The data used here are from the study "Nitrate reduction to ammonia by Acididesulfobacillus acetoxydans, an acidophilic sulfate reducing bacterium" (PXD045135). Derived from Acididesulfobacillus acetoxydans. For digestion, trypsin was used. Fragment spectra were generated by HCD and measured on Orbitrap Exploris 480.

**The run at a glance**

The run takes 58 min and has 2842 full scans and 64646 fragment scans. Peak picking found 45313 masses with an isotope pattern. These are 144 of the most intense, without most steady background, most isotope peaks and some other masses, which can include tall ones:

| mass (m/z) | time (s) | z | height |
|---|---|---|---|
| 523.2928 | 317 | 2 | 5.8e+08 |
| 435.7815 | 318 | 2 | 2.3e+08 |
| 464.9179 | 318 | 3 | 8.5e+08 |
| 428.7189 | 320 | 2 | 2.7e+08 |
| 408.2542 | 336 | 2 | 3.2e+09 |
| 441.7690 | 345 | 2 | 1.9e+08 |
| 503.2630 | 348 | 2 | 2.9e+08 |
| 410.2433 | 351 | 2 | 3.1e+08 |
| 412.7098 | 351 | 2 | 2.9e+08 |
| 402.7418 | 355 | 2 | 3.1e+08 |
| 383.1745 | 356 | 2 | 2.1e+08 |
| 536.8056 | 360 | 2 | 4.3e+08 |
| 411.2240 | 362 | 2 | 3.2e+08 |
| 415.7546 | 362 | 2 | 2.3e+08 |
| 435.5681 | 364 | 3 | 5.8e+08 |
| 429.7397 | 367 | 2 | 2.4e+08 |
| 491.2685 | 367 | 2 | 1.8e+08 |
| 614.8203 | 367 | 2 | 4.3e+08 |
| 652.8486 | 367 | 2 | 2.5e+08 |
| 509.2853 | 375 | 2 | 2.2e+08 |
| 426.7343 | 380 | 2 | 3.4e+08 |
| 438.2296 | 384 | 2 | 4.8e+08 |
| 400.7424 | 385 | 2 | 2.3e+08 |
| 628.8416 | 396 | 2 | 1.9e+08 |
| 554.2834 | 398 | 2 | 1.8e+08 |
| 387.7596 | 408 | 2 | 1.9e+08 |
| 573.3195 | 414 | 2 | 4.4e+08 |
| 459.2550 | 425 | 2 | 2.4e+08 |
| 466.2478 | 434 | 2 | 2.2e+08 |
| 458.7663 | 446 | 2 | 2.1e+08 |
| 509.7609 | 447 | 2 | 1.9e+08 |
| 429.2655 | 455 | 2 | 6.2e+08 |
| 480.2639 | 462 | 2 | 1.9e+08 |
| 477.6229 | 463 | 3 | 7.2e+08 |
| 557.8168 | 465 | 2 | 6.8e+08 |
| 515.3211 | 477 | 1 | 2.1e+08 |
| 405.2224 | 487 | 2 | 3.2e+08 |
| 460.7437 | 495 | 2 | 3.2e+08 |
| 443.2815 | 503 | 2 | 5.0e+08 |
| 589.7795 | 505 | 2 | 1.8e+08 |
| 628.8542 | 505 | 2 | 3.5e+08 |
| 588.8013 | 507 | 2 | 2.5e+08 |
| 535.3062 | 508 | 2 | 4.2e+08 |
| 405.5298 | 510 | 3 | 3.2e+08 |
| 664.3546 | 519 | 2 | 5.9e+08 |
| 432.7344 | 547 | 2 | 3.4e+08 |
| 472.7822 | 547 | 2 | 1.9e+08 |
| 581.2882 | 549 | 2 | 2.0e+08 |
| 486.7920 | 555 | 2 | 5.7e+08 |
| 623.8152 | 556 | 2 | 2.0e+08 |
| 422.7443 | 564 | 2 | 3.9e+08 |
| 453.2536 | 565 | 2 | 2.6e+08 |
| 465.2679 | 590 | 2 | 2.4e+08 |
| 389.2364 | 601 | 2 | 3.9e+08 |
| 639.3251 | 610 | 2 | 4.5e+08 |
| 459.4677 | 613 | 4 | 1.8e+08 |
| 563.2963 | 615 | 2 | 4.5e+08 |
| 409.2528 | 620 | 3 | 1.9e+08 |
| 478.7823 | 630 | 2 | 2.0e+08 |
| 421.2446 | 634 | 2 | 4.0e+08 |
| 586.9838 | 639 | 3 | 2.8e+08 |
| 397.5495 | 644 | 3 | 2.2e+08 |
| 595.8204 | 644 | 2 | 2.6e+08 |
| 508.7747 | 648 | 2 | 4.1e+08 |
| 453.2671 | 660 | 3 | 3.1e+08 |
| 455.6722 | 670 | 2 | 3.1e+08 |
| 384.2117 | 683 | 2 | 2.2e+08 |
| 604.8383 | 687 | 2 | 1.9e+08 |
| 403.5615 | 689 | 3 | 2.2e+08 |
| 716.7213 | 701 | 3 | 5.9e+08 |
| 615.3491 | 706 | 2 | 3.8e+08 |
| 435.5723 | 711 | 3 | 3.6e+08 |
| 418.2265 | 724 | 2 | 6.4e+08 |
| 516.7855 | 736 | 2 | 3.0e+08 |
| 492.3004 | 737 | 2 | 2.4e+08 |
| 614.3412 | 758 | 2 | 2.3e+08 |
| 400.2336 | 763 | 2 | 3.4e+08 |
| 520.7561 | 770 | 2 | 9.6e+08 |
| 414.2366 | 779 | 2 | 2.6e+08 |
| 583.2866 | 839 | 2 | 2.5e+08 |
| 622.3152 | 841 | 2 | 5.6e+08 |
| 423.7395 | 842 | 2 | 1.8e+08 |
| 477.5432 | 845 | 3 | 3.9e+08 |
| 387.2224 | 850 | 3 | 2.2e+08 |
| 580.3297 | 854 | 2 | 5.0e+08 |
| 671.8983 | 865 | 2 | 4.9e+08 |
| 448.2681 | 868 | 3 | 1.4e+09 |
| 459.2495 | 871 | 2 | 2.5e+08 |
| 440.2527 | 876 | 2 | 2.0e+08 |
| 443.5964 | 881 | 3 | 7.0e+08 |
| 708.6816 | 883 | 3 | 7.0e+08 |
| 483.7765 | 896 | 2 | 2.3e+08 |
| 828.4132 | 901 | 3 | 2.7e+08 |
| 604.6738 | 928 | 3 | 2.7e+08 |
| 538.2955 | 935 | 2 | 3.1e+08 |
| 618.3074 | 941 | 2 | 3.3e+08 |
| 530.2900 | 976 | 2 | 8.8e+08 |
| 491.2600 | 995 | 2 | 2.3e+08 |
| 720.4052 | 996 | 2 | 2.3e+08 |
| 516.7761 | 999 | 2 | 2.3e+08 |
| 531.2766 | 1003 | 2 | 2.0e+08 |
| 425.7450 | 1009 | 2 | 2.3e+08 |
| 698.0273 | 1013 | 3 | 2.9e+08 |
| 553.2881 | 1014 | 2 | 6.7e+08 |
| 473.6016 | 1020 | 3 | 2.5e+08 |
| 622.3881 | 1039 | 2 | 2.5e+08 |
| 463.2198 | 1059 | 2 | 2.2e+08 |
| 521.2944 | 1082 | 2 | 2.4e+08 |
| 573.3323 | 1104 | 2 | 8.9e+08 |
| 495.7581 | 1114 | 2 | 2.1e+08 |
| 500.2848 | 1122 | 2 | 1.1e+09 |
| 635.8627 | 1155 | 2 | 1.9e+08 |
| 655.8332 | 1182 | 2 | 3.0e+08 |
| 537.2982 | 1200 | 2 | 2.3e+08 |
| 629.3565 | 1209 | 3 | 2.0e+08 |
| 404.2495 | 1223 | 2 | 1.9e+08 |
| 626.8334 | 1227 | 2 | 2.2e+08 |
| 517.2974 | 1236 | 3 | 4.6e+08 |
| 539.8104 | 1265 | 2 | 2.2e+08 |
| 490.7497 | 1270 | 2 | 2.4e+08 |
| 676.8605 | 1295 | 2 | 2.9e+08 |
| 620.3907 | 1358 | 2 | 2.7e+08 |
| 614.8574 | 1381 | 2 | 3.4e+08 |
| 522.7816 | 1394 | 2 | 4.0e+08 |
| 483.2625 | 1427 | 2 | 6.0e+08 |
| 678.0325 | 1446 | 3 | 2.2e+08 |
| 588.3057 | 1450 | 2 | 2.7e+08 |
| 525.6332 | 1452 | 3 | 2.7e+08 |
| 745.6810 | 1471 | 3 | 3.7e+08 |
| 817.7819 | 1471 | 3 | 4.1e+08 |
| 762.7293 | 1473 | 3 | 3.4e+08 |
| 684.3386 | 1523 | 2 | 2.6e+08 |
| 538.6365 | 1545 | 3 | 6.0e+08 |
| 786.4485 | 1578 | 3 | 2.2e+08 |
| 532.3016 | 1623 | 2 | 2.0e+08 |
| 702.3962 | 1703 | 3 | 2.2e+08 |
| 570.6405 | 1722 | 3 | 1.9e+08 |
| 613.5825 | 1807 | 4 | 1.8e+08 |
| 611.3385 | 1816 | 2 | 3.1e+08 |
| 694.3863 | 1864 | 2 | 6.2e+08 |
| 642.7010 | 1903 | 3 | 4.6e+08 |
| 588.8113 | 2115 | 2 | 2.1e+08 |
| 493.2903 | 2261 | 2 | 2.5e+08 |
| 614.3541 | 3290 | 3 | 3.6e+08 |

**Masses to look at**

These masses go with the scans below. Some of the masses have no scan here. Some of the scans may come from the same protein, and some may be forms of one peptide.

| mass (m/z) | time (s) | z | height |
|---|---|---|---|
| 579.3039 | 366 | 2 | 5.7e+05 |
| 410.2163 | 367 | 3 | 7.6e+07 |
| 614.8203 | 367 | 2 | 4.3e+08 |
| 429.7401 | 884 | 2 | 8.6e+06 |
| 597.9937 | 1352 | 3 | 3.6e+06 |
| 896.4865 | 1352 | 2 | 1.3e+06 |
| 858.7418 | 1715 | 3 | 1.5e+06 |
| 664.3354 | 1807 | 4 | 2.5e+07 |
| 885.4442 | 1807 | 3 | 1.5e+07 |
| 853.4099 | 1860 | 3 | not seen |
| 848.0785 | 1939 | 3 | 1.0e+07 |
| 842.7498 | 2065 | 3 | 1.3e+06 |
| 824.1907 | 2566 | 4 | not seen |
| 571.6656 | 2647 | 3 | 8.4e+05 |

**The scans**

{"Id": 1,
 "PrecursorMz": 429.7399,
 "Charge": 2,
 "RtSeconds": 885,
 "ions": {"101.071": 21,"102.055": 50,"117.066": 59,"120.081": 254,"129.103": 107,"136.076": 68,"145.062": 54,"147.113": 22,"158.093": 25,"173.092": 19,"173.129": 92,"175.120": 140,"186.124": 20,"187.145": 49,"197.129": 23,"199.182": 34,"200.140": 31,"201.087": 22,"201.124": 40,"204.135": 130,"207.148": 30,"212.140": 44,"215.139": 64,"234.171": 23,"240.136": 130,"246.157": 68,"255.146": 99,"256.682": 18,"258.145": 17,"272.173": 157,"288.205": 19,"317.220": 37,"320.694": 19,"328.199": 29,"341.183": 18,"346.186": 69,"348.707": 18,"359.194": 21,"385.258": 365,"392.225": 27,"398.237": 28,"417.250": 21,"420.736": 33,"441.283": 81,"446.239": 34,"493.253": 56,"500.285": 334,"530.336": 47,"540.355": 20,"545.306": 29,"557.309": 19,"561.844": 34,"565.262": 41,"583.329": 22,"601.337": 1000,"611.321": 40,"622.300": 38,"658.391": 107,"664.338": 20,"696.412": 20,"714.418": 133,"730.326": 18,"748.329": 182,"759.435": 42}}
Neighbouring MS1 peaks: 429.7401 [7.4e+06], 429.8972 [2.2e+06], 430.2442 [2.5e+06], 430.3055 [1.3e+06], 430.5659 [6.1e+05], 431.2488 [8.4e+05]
Assigned peaks: y_1 = 175.120; y_2 = 272.173; y_3 = 385.258; y_4 = 500.285; y_5 = 601.337; y_6 = 714.418; b_2 = 145.062; b_3 = 258.145; b_4 = 359.194; y_1-NH3 = 158.093; y_2-NH3 = 255.146; y_6-H2O = 696.412; y_6-H2O 2+ = 348.707; y_7-H2O 2+ = 392.225; b_3-H2O = 240.136; b_4-H2O = 341.183; a_2 = 117.066; parent-H2O 2+ = 420.736; SI-CO internal = 173.129; IT-CO internal = 187.145; IT-H2O internal = 197.129; SI internal = 201.124; IT internal = 215.139
Sequence: GSITDIPR (confident)

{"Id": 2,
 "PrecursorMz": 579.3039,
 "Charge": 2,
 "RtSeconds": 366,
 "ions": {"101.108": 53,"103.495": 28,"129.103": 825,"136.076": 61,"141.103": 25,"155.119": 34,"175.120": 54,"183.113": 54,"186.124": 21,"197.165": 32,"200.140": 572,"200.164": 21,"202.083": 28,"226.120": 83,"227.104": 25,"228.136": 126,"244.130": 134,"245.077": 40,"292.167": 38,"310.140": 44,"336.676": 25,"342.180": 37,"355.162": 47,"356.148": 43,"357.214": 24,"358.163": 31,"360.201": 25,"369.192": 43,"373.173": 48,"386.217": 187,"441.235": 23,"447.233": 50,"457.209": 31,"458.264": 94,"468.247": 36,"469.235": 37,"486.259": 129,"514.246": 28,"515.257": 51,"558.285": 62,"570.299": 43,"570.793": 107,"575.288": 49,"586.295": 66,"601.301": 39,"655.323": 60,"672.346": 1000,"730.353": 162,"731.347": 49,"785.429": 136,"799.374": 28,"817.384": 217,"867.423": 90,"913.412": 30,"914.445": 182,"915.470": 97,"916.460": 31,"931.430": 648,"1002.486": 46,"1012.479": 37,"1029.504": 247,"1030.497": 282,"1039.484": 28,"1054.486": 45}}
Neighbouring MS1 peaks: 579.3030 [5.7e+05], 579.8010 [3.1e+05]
Assigned peaks: y_1 = 175.120; y_4 = 360.201; y_5 = 447.233; y_6 = 575.288; y_7 = 672.346; y_7 2+ = 336.676; y_8 = 785.429; y_10 = 1029.504; y_10 2+ = 515.257; b_2 = 244.130; b_3 = 373.173; b_4 = 486.259; y_7-NH3 = 655.323; y_10-NH3 = 1012.479; b_2-H2O = 226.120; b_2-NH3 = 227.104; b_3-H2O = 355.162; b_3-NH3 = 356.148; b_4-H2O = 468.247; b_4-NH3 = 469.235; a_1 = 101.108; a_4 = 458.264; parent-H2O 2+ = 570.299; parent-NH3 2+ = 570.793; DEL internal = 358.163
Sequence: KDELPQSGAGR (confident)

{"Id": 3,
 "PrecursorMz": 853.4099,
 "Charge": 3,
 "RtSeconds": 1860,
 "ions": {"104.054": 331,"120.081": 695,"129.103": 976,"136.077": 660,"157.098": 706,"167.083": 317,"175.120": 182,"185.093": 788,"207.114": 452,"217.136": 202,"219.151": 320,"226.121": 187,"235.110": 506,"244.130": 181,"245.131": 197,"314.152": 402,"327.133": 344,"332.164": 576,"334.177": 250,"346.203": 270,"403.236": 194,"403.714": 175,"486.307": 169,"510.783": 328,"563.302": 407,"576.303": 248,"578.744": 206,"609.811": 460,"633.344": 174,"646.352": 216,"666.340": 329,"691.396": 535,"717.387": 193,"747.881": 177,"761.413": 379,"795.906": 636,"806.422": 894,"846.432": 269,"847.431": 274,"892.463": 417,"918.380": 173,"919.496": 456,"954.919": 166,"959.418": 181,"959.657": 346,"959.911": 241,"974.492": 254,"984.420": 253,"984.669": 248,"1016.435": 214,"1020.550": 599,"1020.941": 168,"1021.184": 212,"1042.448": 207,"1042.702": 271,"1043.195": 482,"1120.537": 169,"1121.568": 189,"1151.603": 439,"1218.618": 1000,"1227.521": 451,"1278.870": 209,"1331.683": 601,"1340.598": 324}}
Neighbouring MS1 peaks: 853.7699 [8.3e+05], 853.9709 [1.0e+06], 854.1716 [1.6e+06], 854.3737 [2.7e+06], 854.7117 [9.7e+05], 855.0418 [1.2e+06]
Assigned peaks: y_1 = 175.120; y_6 = 646.352; y_7 = 717.387; y_8 = 846.432; y_9 = 974.492; y_10 = 1121.568; y_11 = 1218.618; y_11 2+ = 609.811; y_12 = 1331.683; y_12 2+ = 666.340; b_9 2+ = 578.744; b_10 = 1227.521; b_11 = 1340.598; imm. M = 104.054; imm. F = 120.081; y_8 isotope = 847.431
Sequence: MVHTPW(diox)NEEAIPFQEAAEIGTR (unlikely)

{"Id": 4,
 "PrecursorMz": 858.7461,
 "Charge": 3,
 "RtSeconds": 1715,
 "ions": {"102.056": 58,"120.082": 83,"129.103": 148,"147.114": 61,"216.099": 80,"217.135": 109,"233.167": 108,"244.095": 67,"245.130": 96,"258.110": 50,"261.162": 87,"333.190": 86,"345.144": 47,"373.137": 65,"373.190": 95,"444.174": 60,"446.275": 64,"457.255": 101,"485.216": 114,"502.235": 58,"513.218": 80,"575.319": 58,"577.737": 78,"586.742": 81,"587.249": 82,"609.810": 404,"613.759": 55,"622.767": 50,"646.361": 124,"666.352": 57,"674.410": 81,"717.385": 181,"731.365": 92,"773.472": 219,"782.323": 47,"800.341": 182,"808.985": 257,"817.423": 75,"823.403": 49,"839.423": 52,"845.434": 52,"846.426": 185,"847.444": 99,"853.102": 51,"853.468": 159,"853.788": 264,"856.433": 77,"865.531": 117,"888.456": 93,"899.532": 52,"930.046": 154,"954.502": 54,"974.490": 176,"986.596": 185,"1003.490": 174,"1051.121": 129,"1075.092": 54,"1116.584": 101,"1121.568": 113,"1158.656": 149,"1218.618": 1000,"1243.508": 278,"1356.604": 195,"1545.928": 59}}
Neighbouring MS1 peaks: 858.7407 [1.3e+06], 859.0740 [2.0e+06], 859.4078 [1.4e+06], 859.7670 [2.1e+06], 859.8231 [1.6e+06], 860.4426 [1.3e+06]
Assigned peaks: y_3 = 333.190; y_4 = 446.275; y_5 = 575.319; y_6 = 646.361; y_7 = 717.385; y_8 = 846.426; y_9 = 974.490; y_10 = 1121.568; y_11 = 1218.618; y_11 2+ = 609.810; y_12 2+ = 666.352; b_4 = 485.216; b_6 = 800.341; b_9 2+ = 586.742; b_10 = 1243.508; b_11 = 1356.604; b_6-H2O = 782.323; b_8-H2O 2+ = 513.218; b_9-H2O 2+ = 577.737; NE-CO internal = 216.099; PF-CO internal = 217.135; NE internal = 244.095; PF internal = 245.130; QE internal = 258.110; NEE internal = 373.137; PFQ internal = 373.190; NEEA internal = 444.174; PFQE internal = 502.235; imm. E = 102.056; imm. F = 120.082; b_9 2+ isotope = 587.249
Sequence: M(ox)VHTPW(diox)NEEAIPFQEAAEIGTR (likely) / MVH(ox)TPW(diox)NEEAIPFQEAAEIGTR (unlikely)

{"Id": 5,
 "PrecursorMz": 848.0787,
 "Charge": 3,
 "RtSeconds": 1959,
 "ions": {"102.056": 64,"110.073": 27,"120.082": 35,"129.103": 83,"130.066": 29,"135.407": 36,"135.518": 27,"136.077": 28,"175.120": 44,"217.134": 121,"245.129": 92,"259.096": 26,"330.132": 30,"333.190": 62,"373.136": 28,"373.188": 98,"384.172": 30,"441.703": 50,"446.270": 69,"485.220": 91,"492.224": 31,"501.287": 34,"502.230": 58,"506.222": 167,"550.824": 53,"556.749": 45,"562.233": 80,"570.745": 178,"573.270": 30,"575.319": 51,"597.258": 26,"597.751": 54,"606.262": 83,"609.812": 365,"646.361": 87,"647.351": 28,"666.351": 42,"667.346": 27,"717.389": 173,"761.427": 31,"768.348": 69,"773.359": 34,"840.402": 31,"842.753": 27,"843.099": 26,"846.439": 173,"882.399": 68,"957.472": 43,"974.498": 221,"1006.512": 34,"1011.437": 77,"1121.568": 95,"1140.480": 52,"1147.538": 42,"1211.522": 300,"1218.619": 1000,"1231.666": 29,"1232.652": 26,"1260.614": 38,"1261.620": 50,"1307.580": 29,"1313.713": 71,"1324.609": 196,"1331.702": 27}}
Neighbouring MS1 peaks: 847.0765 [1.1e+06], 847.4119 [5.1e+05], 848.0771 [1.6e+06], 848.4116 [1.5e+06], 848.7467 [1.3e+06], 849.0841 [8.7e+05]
Assigned peaks: y_1 = 175.120; y_3 = 333.190; y_4 = 446.270; y_5 = 575.319; y_6 = 646.361; y_7 = 717.389; y_8 = 846.439; y_9 = 974.498; y_10 = 1121.568; y_11 = 1218.619; y_11 2+ = 609.812; y_12 = 1331.702; y_12 2+ = 666.351; b_3 = 384.172; b_4 = 485.220; b_6 = 768.348; b_7 = 882.399; b_7 2+ = 441.703; b_8 = 1011.437; b_8 2+ = 506.222; b_9 = 1140.480; b_9 2+ = 570.745; b_10 = 1211.522; b_10 2+ = 606.262; b_11 = 1324.609; y_9-NH3 = 957.472; y_12-H2O = 1313.713; b_9-NH3 2+ = 562.233; b_10-H2O 2+ = 597.258; b_10-NH3 2+ = 597.751; b_11-CH4SO = 1260.614; b_11-NH3 = 1307.580; PF-CO internal = 217.134; PF internal = 245.129; EE internal = 259.096; EEA internal = 330.132; NEE internal = 373.136; PFQ internal = 373.188; PFQE internal = 502.230; PFQEA internal = 573.270; imm. E = 102.056; imm. H = 110.073; imm. F = 120.082; b_11-CH4SO isotope = 1261.620
Sequence: M(ox)VHTPWNEEAIPFQEAAEIGTR (confident)

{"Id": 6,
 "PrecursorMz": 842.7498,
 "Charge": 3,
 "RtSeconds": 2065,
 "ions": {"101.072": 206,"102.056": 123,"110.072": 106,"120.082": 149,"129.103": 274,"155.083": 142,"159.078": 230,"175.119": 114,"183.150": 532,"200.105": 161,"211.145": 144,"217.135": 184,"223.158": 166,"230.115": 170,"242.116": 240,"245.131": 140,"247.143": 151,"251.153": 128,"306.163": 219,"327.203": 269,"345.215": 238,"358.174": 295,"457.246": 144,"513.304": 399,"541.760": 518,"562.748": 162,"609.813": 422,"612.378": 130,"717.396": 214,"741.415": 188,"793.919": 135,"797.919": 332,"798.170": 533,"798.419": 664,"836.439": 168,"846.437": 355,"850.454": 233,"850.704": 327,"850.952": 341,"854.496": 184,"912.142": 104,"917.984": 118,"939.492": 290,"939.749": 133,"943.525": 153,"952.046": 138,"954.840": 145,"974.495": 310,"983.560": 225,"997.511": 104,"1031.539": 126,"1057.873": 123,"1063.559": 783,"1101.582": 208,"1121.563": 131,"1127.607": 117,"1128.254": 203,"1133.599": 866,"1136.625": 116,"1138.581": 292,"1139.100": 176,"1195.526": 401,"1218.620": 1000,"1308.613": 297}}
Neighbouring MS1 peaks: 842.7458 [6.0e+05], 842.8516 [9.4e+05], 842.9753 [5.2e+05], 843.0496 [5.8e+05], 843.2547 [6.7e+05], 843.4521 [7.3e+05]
Relative to scan 5, the neutral mass is about 15.99 Da lighter. The peaks in common include that scan's y_1, y_7, y_8, y_9, y_10, y_11 and y_11 2+. Shifted by that mass, divided by the ion's charge: scan 5's b_9 2+ to 562.748, b_10 to 1195.526, b_11 to 1308.613.
Assigned peaks: y_1 = 175.119; y_7 = 717.396; y_8 = 846.437; y_9 = 974.495; y_10 = 1121.563; y_11 = 1218.620; y_11 2+ = 609.813; b_9 2+ = 562.748; b_10 = 1195.526; b_11 = 1308.613; imm. Q = 101.072; imm. E = 102.056; imm. H = 110.072; imm. F = 120.082
Sequence: MVHTPWNEEAIPFQEAAEIGTR (probable)

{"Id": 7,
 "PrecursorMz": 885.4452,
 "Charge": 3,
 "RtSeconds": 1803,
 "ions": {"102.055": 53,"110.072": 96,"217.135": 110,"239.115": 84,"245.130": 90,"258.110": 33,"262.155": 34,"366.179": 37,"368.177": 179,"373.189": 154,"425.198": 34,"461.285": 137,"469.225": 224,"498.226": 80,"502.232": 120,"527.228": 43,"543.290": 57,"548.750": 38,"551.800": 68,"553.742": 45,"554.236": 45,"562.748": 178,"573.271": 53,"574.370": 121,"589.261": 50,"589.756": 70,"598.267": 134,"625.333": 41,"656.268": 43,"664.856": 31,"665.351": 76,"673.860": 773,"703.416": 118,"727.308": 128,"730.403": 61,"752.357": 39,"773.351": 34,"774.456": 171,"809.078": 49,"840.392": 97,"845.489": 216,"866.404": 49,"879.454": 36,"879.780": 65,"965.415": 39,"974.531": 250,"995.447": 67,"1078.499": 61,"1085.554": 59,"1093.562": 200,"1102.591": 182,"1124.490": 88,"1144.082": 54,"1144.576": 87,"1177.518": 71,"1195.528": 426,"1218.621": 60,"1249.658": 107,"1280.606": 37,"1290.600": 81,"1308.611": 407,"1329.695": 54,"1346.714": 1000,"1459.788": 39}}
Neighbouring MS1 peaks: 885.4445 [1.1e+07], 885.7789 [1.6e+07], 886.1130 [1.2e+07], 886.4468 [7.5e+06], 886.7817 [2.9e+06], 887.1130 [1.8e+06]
Against scan 6, the neutral mass is about 128.09 Da heavier. Shared peaks include scan 6's b_9 2+, b_10 and b_11. Shifted by that mass: scan 6's y_7 to 845.489 (y_8 here), y_8 to 974.531 (y_9 here), y_9 to 1102.591 (y_10 here), y_10 to 1249.658 (y_11 here), y_11 to 1346.714 (y_12 here).
Assigned peaks: y_4 = 461.285; y_5 = 574.370; y_6 = 703.416; y_7 = 774.456; y_8 = 845.489; y_9 = 974.531; y_10 = 1102.591; y_10 2+ = 551.800; y_11 = 1249.658; y_11 2+ = 625.333; y_12 = 1346.714; y_12 2+ = 673.860; y_13 = 1459.788; y_13 2+ = 730.403; y_19 2+ = 1093.562; y_20 2+ = 1144.082; b_3 = 368.177; b_4 = 469.225; b_6 = 752.357; b_7 = 866.404; b_8 = 995.447; b_8 2+ = 498.226; b_9 = 1124.490; b_9 2+ = 562.748; b_10 = 1195.528; b_10 2+ = 598.267; b_11 = 1308.611; y_10-NH3 2+ = 543.290; y_12-NH3 = 1329.695; y_12-H2O 2+ = 664.856; y_12-NH3 2+ = 665.351; b_9-H2O 2+ = 553.742; b_9-NH3 2+ = 554.236; b_10-H2O = 1177.518; b_10-H2O 2+ = 589.261; b_10-NH3 2+ = 589.756; b_11-H2O = 1290.600; PF-CO internal = 217.135; HT internal = 239.115; PF internal = 245.130; QE internal = 258.110; PFQ internal = 373.189; PFQE internal = 502.232; PWNE internal = 527.228; PFQEA internal = 573.271; PWNEE internal = 656.268; PWNEEA internal = 727.308; imm. E = 102.055; imm. H = 110.072; y_20 2+ isotope = 1144.576
Sequence: MVHTPWNEEAIPFQEAAEIGTRK (confident)

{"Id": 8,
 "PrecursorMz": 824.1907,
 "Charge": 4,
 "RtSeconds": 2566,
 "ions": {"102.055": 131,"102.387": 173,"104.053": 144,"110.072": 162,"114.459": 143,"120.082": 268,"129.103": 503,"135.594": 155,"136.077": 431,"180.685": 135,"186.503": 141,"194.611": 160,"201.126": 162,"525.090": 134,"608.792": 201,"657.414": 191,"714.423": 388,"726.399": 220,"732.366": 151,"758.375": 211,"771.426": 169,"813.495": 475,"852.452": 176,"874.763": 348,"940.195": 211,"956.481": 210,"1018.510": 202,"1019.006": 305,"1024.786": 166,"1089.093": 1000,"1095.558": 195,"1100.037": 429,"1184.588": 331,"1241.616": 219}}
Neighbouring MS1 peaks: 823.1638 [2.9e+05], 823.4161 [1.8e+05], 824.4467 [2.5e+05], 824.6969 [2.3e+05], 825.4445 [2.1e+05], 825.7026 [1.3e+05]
Assigned peaks: y_6 = 657.414; y_7 = 714.423; y_8 = 813.495; b_6 = 732.366; b_21 2+ = 1184.588; y_1-H2O = 129.103; imm. E = 102.055; imm. M = 104.053; imm. F = 120.082; imm. Y = 136.077
Sequence: M(ox)EKVDIFQDIAERTGGDIYIGIVGPVRTGK (possible)

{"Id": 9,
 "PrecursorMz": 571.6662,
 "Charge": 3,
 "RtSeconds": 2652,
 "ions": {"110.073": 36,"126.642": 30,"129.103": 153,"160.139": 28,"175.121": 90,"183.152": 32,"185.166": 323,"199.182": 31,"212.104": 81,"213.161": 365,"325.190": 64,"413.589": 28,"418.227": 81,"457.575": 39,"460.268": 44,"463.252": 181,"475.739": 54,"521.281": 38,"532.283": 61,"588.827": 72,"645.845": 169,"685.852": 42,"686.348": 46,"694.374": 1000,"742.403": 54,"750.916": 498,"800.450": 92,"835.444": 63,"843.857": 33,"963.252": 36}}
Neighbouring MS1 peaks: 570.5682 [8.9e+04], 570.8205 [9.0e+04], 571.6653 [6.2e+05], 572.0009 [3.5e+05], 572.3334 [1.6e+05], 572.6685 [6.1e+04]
Assigned peaks: y_1 = 175.121; y_3 = 460.268; y_6 = 835.444; y_6 2+ = 418.227; y_7 2+ = 475.739; y_8 2+ = 532.283; y_9 2+ = 588.827; y_10 2+ = 645.845; y_11 2+ = 694.374; y_11 3+ = 463.252; y_12 2+ = 750.916; y_13 2+ = 800.450; b_2 = 213.161; y_12-NH3 2+ = 742.403; a_2 = 185.166; PN internal = 212.104; LPN internal = 325.190
Sequence: LVLPNILDVFERER (confident)

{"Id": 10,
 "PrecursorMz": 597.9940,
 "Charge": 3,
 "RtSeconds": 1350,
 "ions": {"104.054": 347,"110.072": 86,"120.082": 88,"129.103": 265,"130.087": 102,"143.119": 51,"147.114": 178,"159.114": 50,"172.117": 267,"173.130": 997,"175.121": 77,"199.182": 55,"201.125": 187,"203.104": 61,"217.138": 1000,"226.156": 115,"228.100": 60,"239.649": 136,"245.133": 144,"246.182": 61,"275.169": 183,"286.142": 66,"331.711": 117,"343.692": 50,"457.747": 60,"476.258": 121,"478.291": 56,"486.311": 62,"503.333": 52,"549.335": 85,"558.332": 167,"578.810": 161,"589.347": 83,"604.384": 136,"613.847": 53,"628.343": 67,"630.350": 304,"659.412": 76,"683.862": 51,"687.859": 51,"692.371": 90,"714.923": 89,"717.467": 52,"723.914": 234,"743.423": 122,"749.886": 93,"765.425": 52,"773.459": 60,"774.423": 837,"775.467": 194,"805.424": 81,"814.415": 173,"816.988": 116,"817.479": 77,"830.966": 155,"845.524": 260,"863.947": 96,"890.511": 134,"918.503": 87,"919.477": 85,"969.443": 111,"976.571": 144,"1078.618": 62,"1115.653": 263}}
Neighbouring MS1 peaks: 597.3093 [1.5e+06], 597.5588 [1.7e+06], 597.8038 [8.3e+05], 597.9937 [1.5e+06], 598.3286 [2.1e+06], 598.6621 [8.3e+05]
Assigned peaks: y_1 = 147.114; y_2 = 246.182; y_3 2+ = 159.114; y_6 = 630.350; y_8 = 890.511; y_10 = 1115.653; y_10 2+ = 558.332; y_14 2+ = 774.423; y_15 2+ = 830.966; b_2 = 245.133; y_1-H2O = 129.103; y_1-NH3 = 130.087; y_11-H2O 2+ = 613.847; y_14-H2O 2+ = 765.425; a_2 = 217.138; TT internal = 203.104; PK internal = 226.156; PKFI internal = 486.311; imm. M = 104.054; imm. F = 120.082
Sequence: MITTTEPKFIPSEAVK (confident)
Probable second peptide in the scan: SLGSANPHNM(ox)VNATMAGLTSLKR (4+), giving y_1 = 175.121; b_2 = 201.125; y_4 = 503.333; y_5 = 604.384; y_6 = 717.467; y_8 = 845.524; y_9 = 976.571

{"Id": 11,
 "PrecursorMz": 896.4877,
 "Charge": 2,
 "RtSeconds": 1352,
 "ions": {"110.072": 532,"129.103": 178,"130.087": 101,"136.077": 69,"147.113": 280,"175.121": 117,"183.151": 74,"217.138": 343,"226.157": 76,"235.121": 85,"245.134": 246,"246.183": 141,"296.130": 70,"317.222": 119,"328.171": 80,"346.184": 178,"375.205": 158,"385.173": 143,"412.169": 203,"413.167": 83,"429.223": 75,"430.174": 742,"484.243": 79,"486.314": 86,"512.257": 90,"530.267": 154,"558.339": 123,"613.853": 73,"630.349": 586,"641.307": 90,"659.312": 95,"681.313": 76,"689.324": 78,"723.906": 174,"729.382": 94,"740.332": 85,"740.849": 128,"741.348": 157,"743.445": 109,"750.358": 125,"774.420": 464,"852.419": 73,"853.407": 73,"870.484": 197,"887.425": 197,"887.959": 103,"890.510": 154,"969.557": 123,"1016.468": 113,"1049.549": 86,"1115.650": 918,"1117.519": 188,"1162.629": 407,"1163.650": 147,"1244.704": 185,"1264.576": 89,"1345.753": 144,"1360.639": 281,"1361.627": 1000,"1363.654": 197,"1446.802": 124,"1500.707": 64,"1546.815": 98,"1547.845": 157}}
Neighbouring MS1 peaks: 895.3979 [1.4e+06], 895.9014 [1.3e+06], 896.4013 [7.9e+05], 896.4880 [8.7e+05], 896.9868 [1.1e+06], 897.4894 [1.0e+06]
The same neutral mass as scan 10, at another charge and at about the same time. Recurring here: that scan's b_2, y_1, y_2, y_6, y_8, y_10, y_10 2+ and y_14 2+.
Assigned peaks: y_1 = 147.113; y_2 = 246.183; y_3 = 317.222; y_6 = 630.349; y_7 = 743.445; y_8 = 890.510; y_10 = 1115.650; y_10 2+ = 558.339; y_11 = 1244.704; y_12 = 1345.753; y_13 = 1446.802; y_13 2+ = 723.906; y_14 = 1547.845; y_14 2+ = 774.420; b_2 = 245.134; b_3 = 346.184; b_9 = 1049.549; b_10 = 1162.629; b_14 = 1546.815; y_1-H2O = 129.103; y_1-NH3 = 130.087; y_11-H2O 2+ = 613.853; b_3-H2O = 328.171; b_4-H2O = 429.223; b_5-H2O = 530.267; b_6-H2O = 659.312; b_13-H2O 2+ = 729.382; a_2 = 217.138; PK internal = 226.157; PSEA internal = 385.173; PSEAV internal = 484.243; PKFI internal = 486.314
Sequence: MITTTEPKFIPSEAVK (confident)
Probable second peptide in the scan: EYHPFTYYGAADAER (2+), giving y_1 = 175.121; y_3 = 375.205; b_3 = 430.174; y_7 = 689.324; y_12 = 1360.639

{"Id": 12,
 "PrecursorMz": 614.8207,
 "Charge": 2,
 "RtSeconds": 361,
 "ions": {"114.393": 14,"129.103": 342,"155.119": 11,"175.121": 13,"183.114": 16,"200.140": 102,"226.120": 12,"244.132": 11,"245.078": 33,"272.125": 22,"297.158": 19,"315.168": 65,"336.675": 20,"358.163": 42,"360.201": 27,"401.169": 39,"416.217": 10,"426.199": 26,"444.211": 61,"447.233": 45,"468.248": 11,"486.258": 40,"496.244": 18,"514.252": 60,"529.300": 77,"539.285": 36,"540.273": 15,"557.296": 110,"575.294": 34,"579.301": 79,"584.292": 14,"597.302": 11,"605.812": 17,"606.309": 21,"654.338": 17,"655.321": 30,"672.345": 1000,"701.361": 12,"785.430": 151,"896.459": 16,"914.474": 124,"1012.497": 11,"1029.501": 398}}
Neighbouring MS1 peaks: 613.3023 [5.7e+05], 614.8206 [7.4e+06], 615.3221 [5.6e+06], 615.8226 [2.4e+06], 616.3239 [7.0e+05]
Relative to scan 2, this peptide measures about 71.03 Da heavier. The peaks in common include that scan's y_1, y_4, y_5, y_6, y_7, y_7 2+, y_8 and y_10. Shifted by that mass: scan 2's b_2 to 315.168 (b_3 here), b_3 to 444.211 (b_4 here), b_4 to 557.296 (b_5 here).
Assigned peaks: y_1 = 175.121; y_4 = 360.201; y_5 = 447.233; y_6 = 575.294; y_7 = 672.345; y_7 2+ = 336.675; y_8 = 785.430; y_9 = 914.474; y_10 = 1029.501; y_11 2+ = 579.301; b_2 = 200.140; b_3 = 315.168; b_4 = 444.211; b_5 = 557.296; y_7-NH3 = 655.321; y_9-H2O = 896.459; b_2-NH3 = 183.114; b_3-H2O = 297.158; b_4-H2O = 426.199; b_5-H2O = 539.285; b_5-NH3 = 540.273; a_4 = 416.217; a_5 = 529.300; parent-H2O 2+ = 605.812; parent-NH3 2+ = 606.309; PQ internal = 226.120; KD internal = 244.132; DE internal = 245.078; DEL internal = 358.163; ELPQ internal = 468.248; KDEL internal = 486.258
Sequence: AKDELPQSGAGR (confident)

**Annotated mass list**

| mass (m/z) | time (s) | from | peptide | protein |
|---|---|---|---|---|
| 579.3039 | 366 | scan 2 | KDELPQSGAGR | Stage IV sporulation protein A (A0A8S0Y3G1) |
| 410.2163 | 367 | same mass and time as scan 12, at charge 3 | AKDELPQSGAGR | Stage IV sporulation protein A (A0A8S0Y3G1) |
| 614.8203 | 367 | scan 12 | AKDELPQSGAGR | Stage IV sporulation protein A (A0A8S0Y3G1) |
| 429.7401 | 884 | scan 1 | GSITDIPR | Stage IV sporulation protein A (A0A8S0Y3G1) |
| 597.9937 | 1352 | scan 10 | MITTTEPKFIPSEAVK | Stage IV sporulation protein A (A0A8S0Y3G1) |
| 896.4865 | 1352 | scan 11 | MITTTEPKFIPSEAVK | Stage IV sporulation protein A (A0A8S0Y3G1) |
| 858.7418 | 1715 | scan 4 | M(ox)VHTPW(diox)NEEAIPFQEAAEIGTR (site uncertain) | Stage IV sporulation protein A (A0A8S0Y3G1) |
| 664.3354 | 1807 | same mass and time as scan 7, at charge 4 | MVHTPWNEEAIPFQEAAEIGTRK | Stage IV sporulation protein A (A0A8S0Y3G1) |
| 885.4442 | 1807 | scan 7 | MVHTPWNEEAIPFQEAAEIGTRK | Stage IV sporulation protein A (A0A8S0Y3G1) |
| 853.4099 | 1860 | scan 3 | MVHTPW(diox)NEEAIPFQEAAEIGTR (only a guess) | Stage IV sporulation protein A (A0A8S0Y3G1), if the peptide is right |
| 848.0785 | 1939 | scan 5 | M(ox)VHTPWNEEAIPFQEAAEIGTR | Stage IV sporulation protein A (A0A8S0Y3G1) |
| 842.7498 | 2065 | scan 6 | MVHTPWNEEAIPFQEAAEIGTR | Stage IV sporulation protein A (A0A8S0Y3G1) |
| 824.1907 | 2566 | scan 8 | M(ox)EKVDIFQDIAERTGGDIYIGIVGPVRTGK (uncertain) | Stage IV sporulation protein A (A0A8S0Y3G1), if the peptide is right |
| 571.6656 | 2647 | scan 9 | LVLPNILDVFERER | Stage IV sporulation protein A (A0A8S0Y3G1) |

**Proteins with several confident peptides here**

- Scans 1, 2, 4, 5, 6, 7, 9, 10, 11 and 12: 7 peptides of Stage IV sporulation protein A (DEACI_2607, A0A8S0Y3G1). These scans cover residues 41-82, 119-141 and 157-164 of its 494 residues. Scans 3 and 8 may belong here too.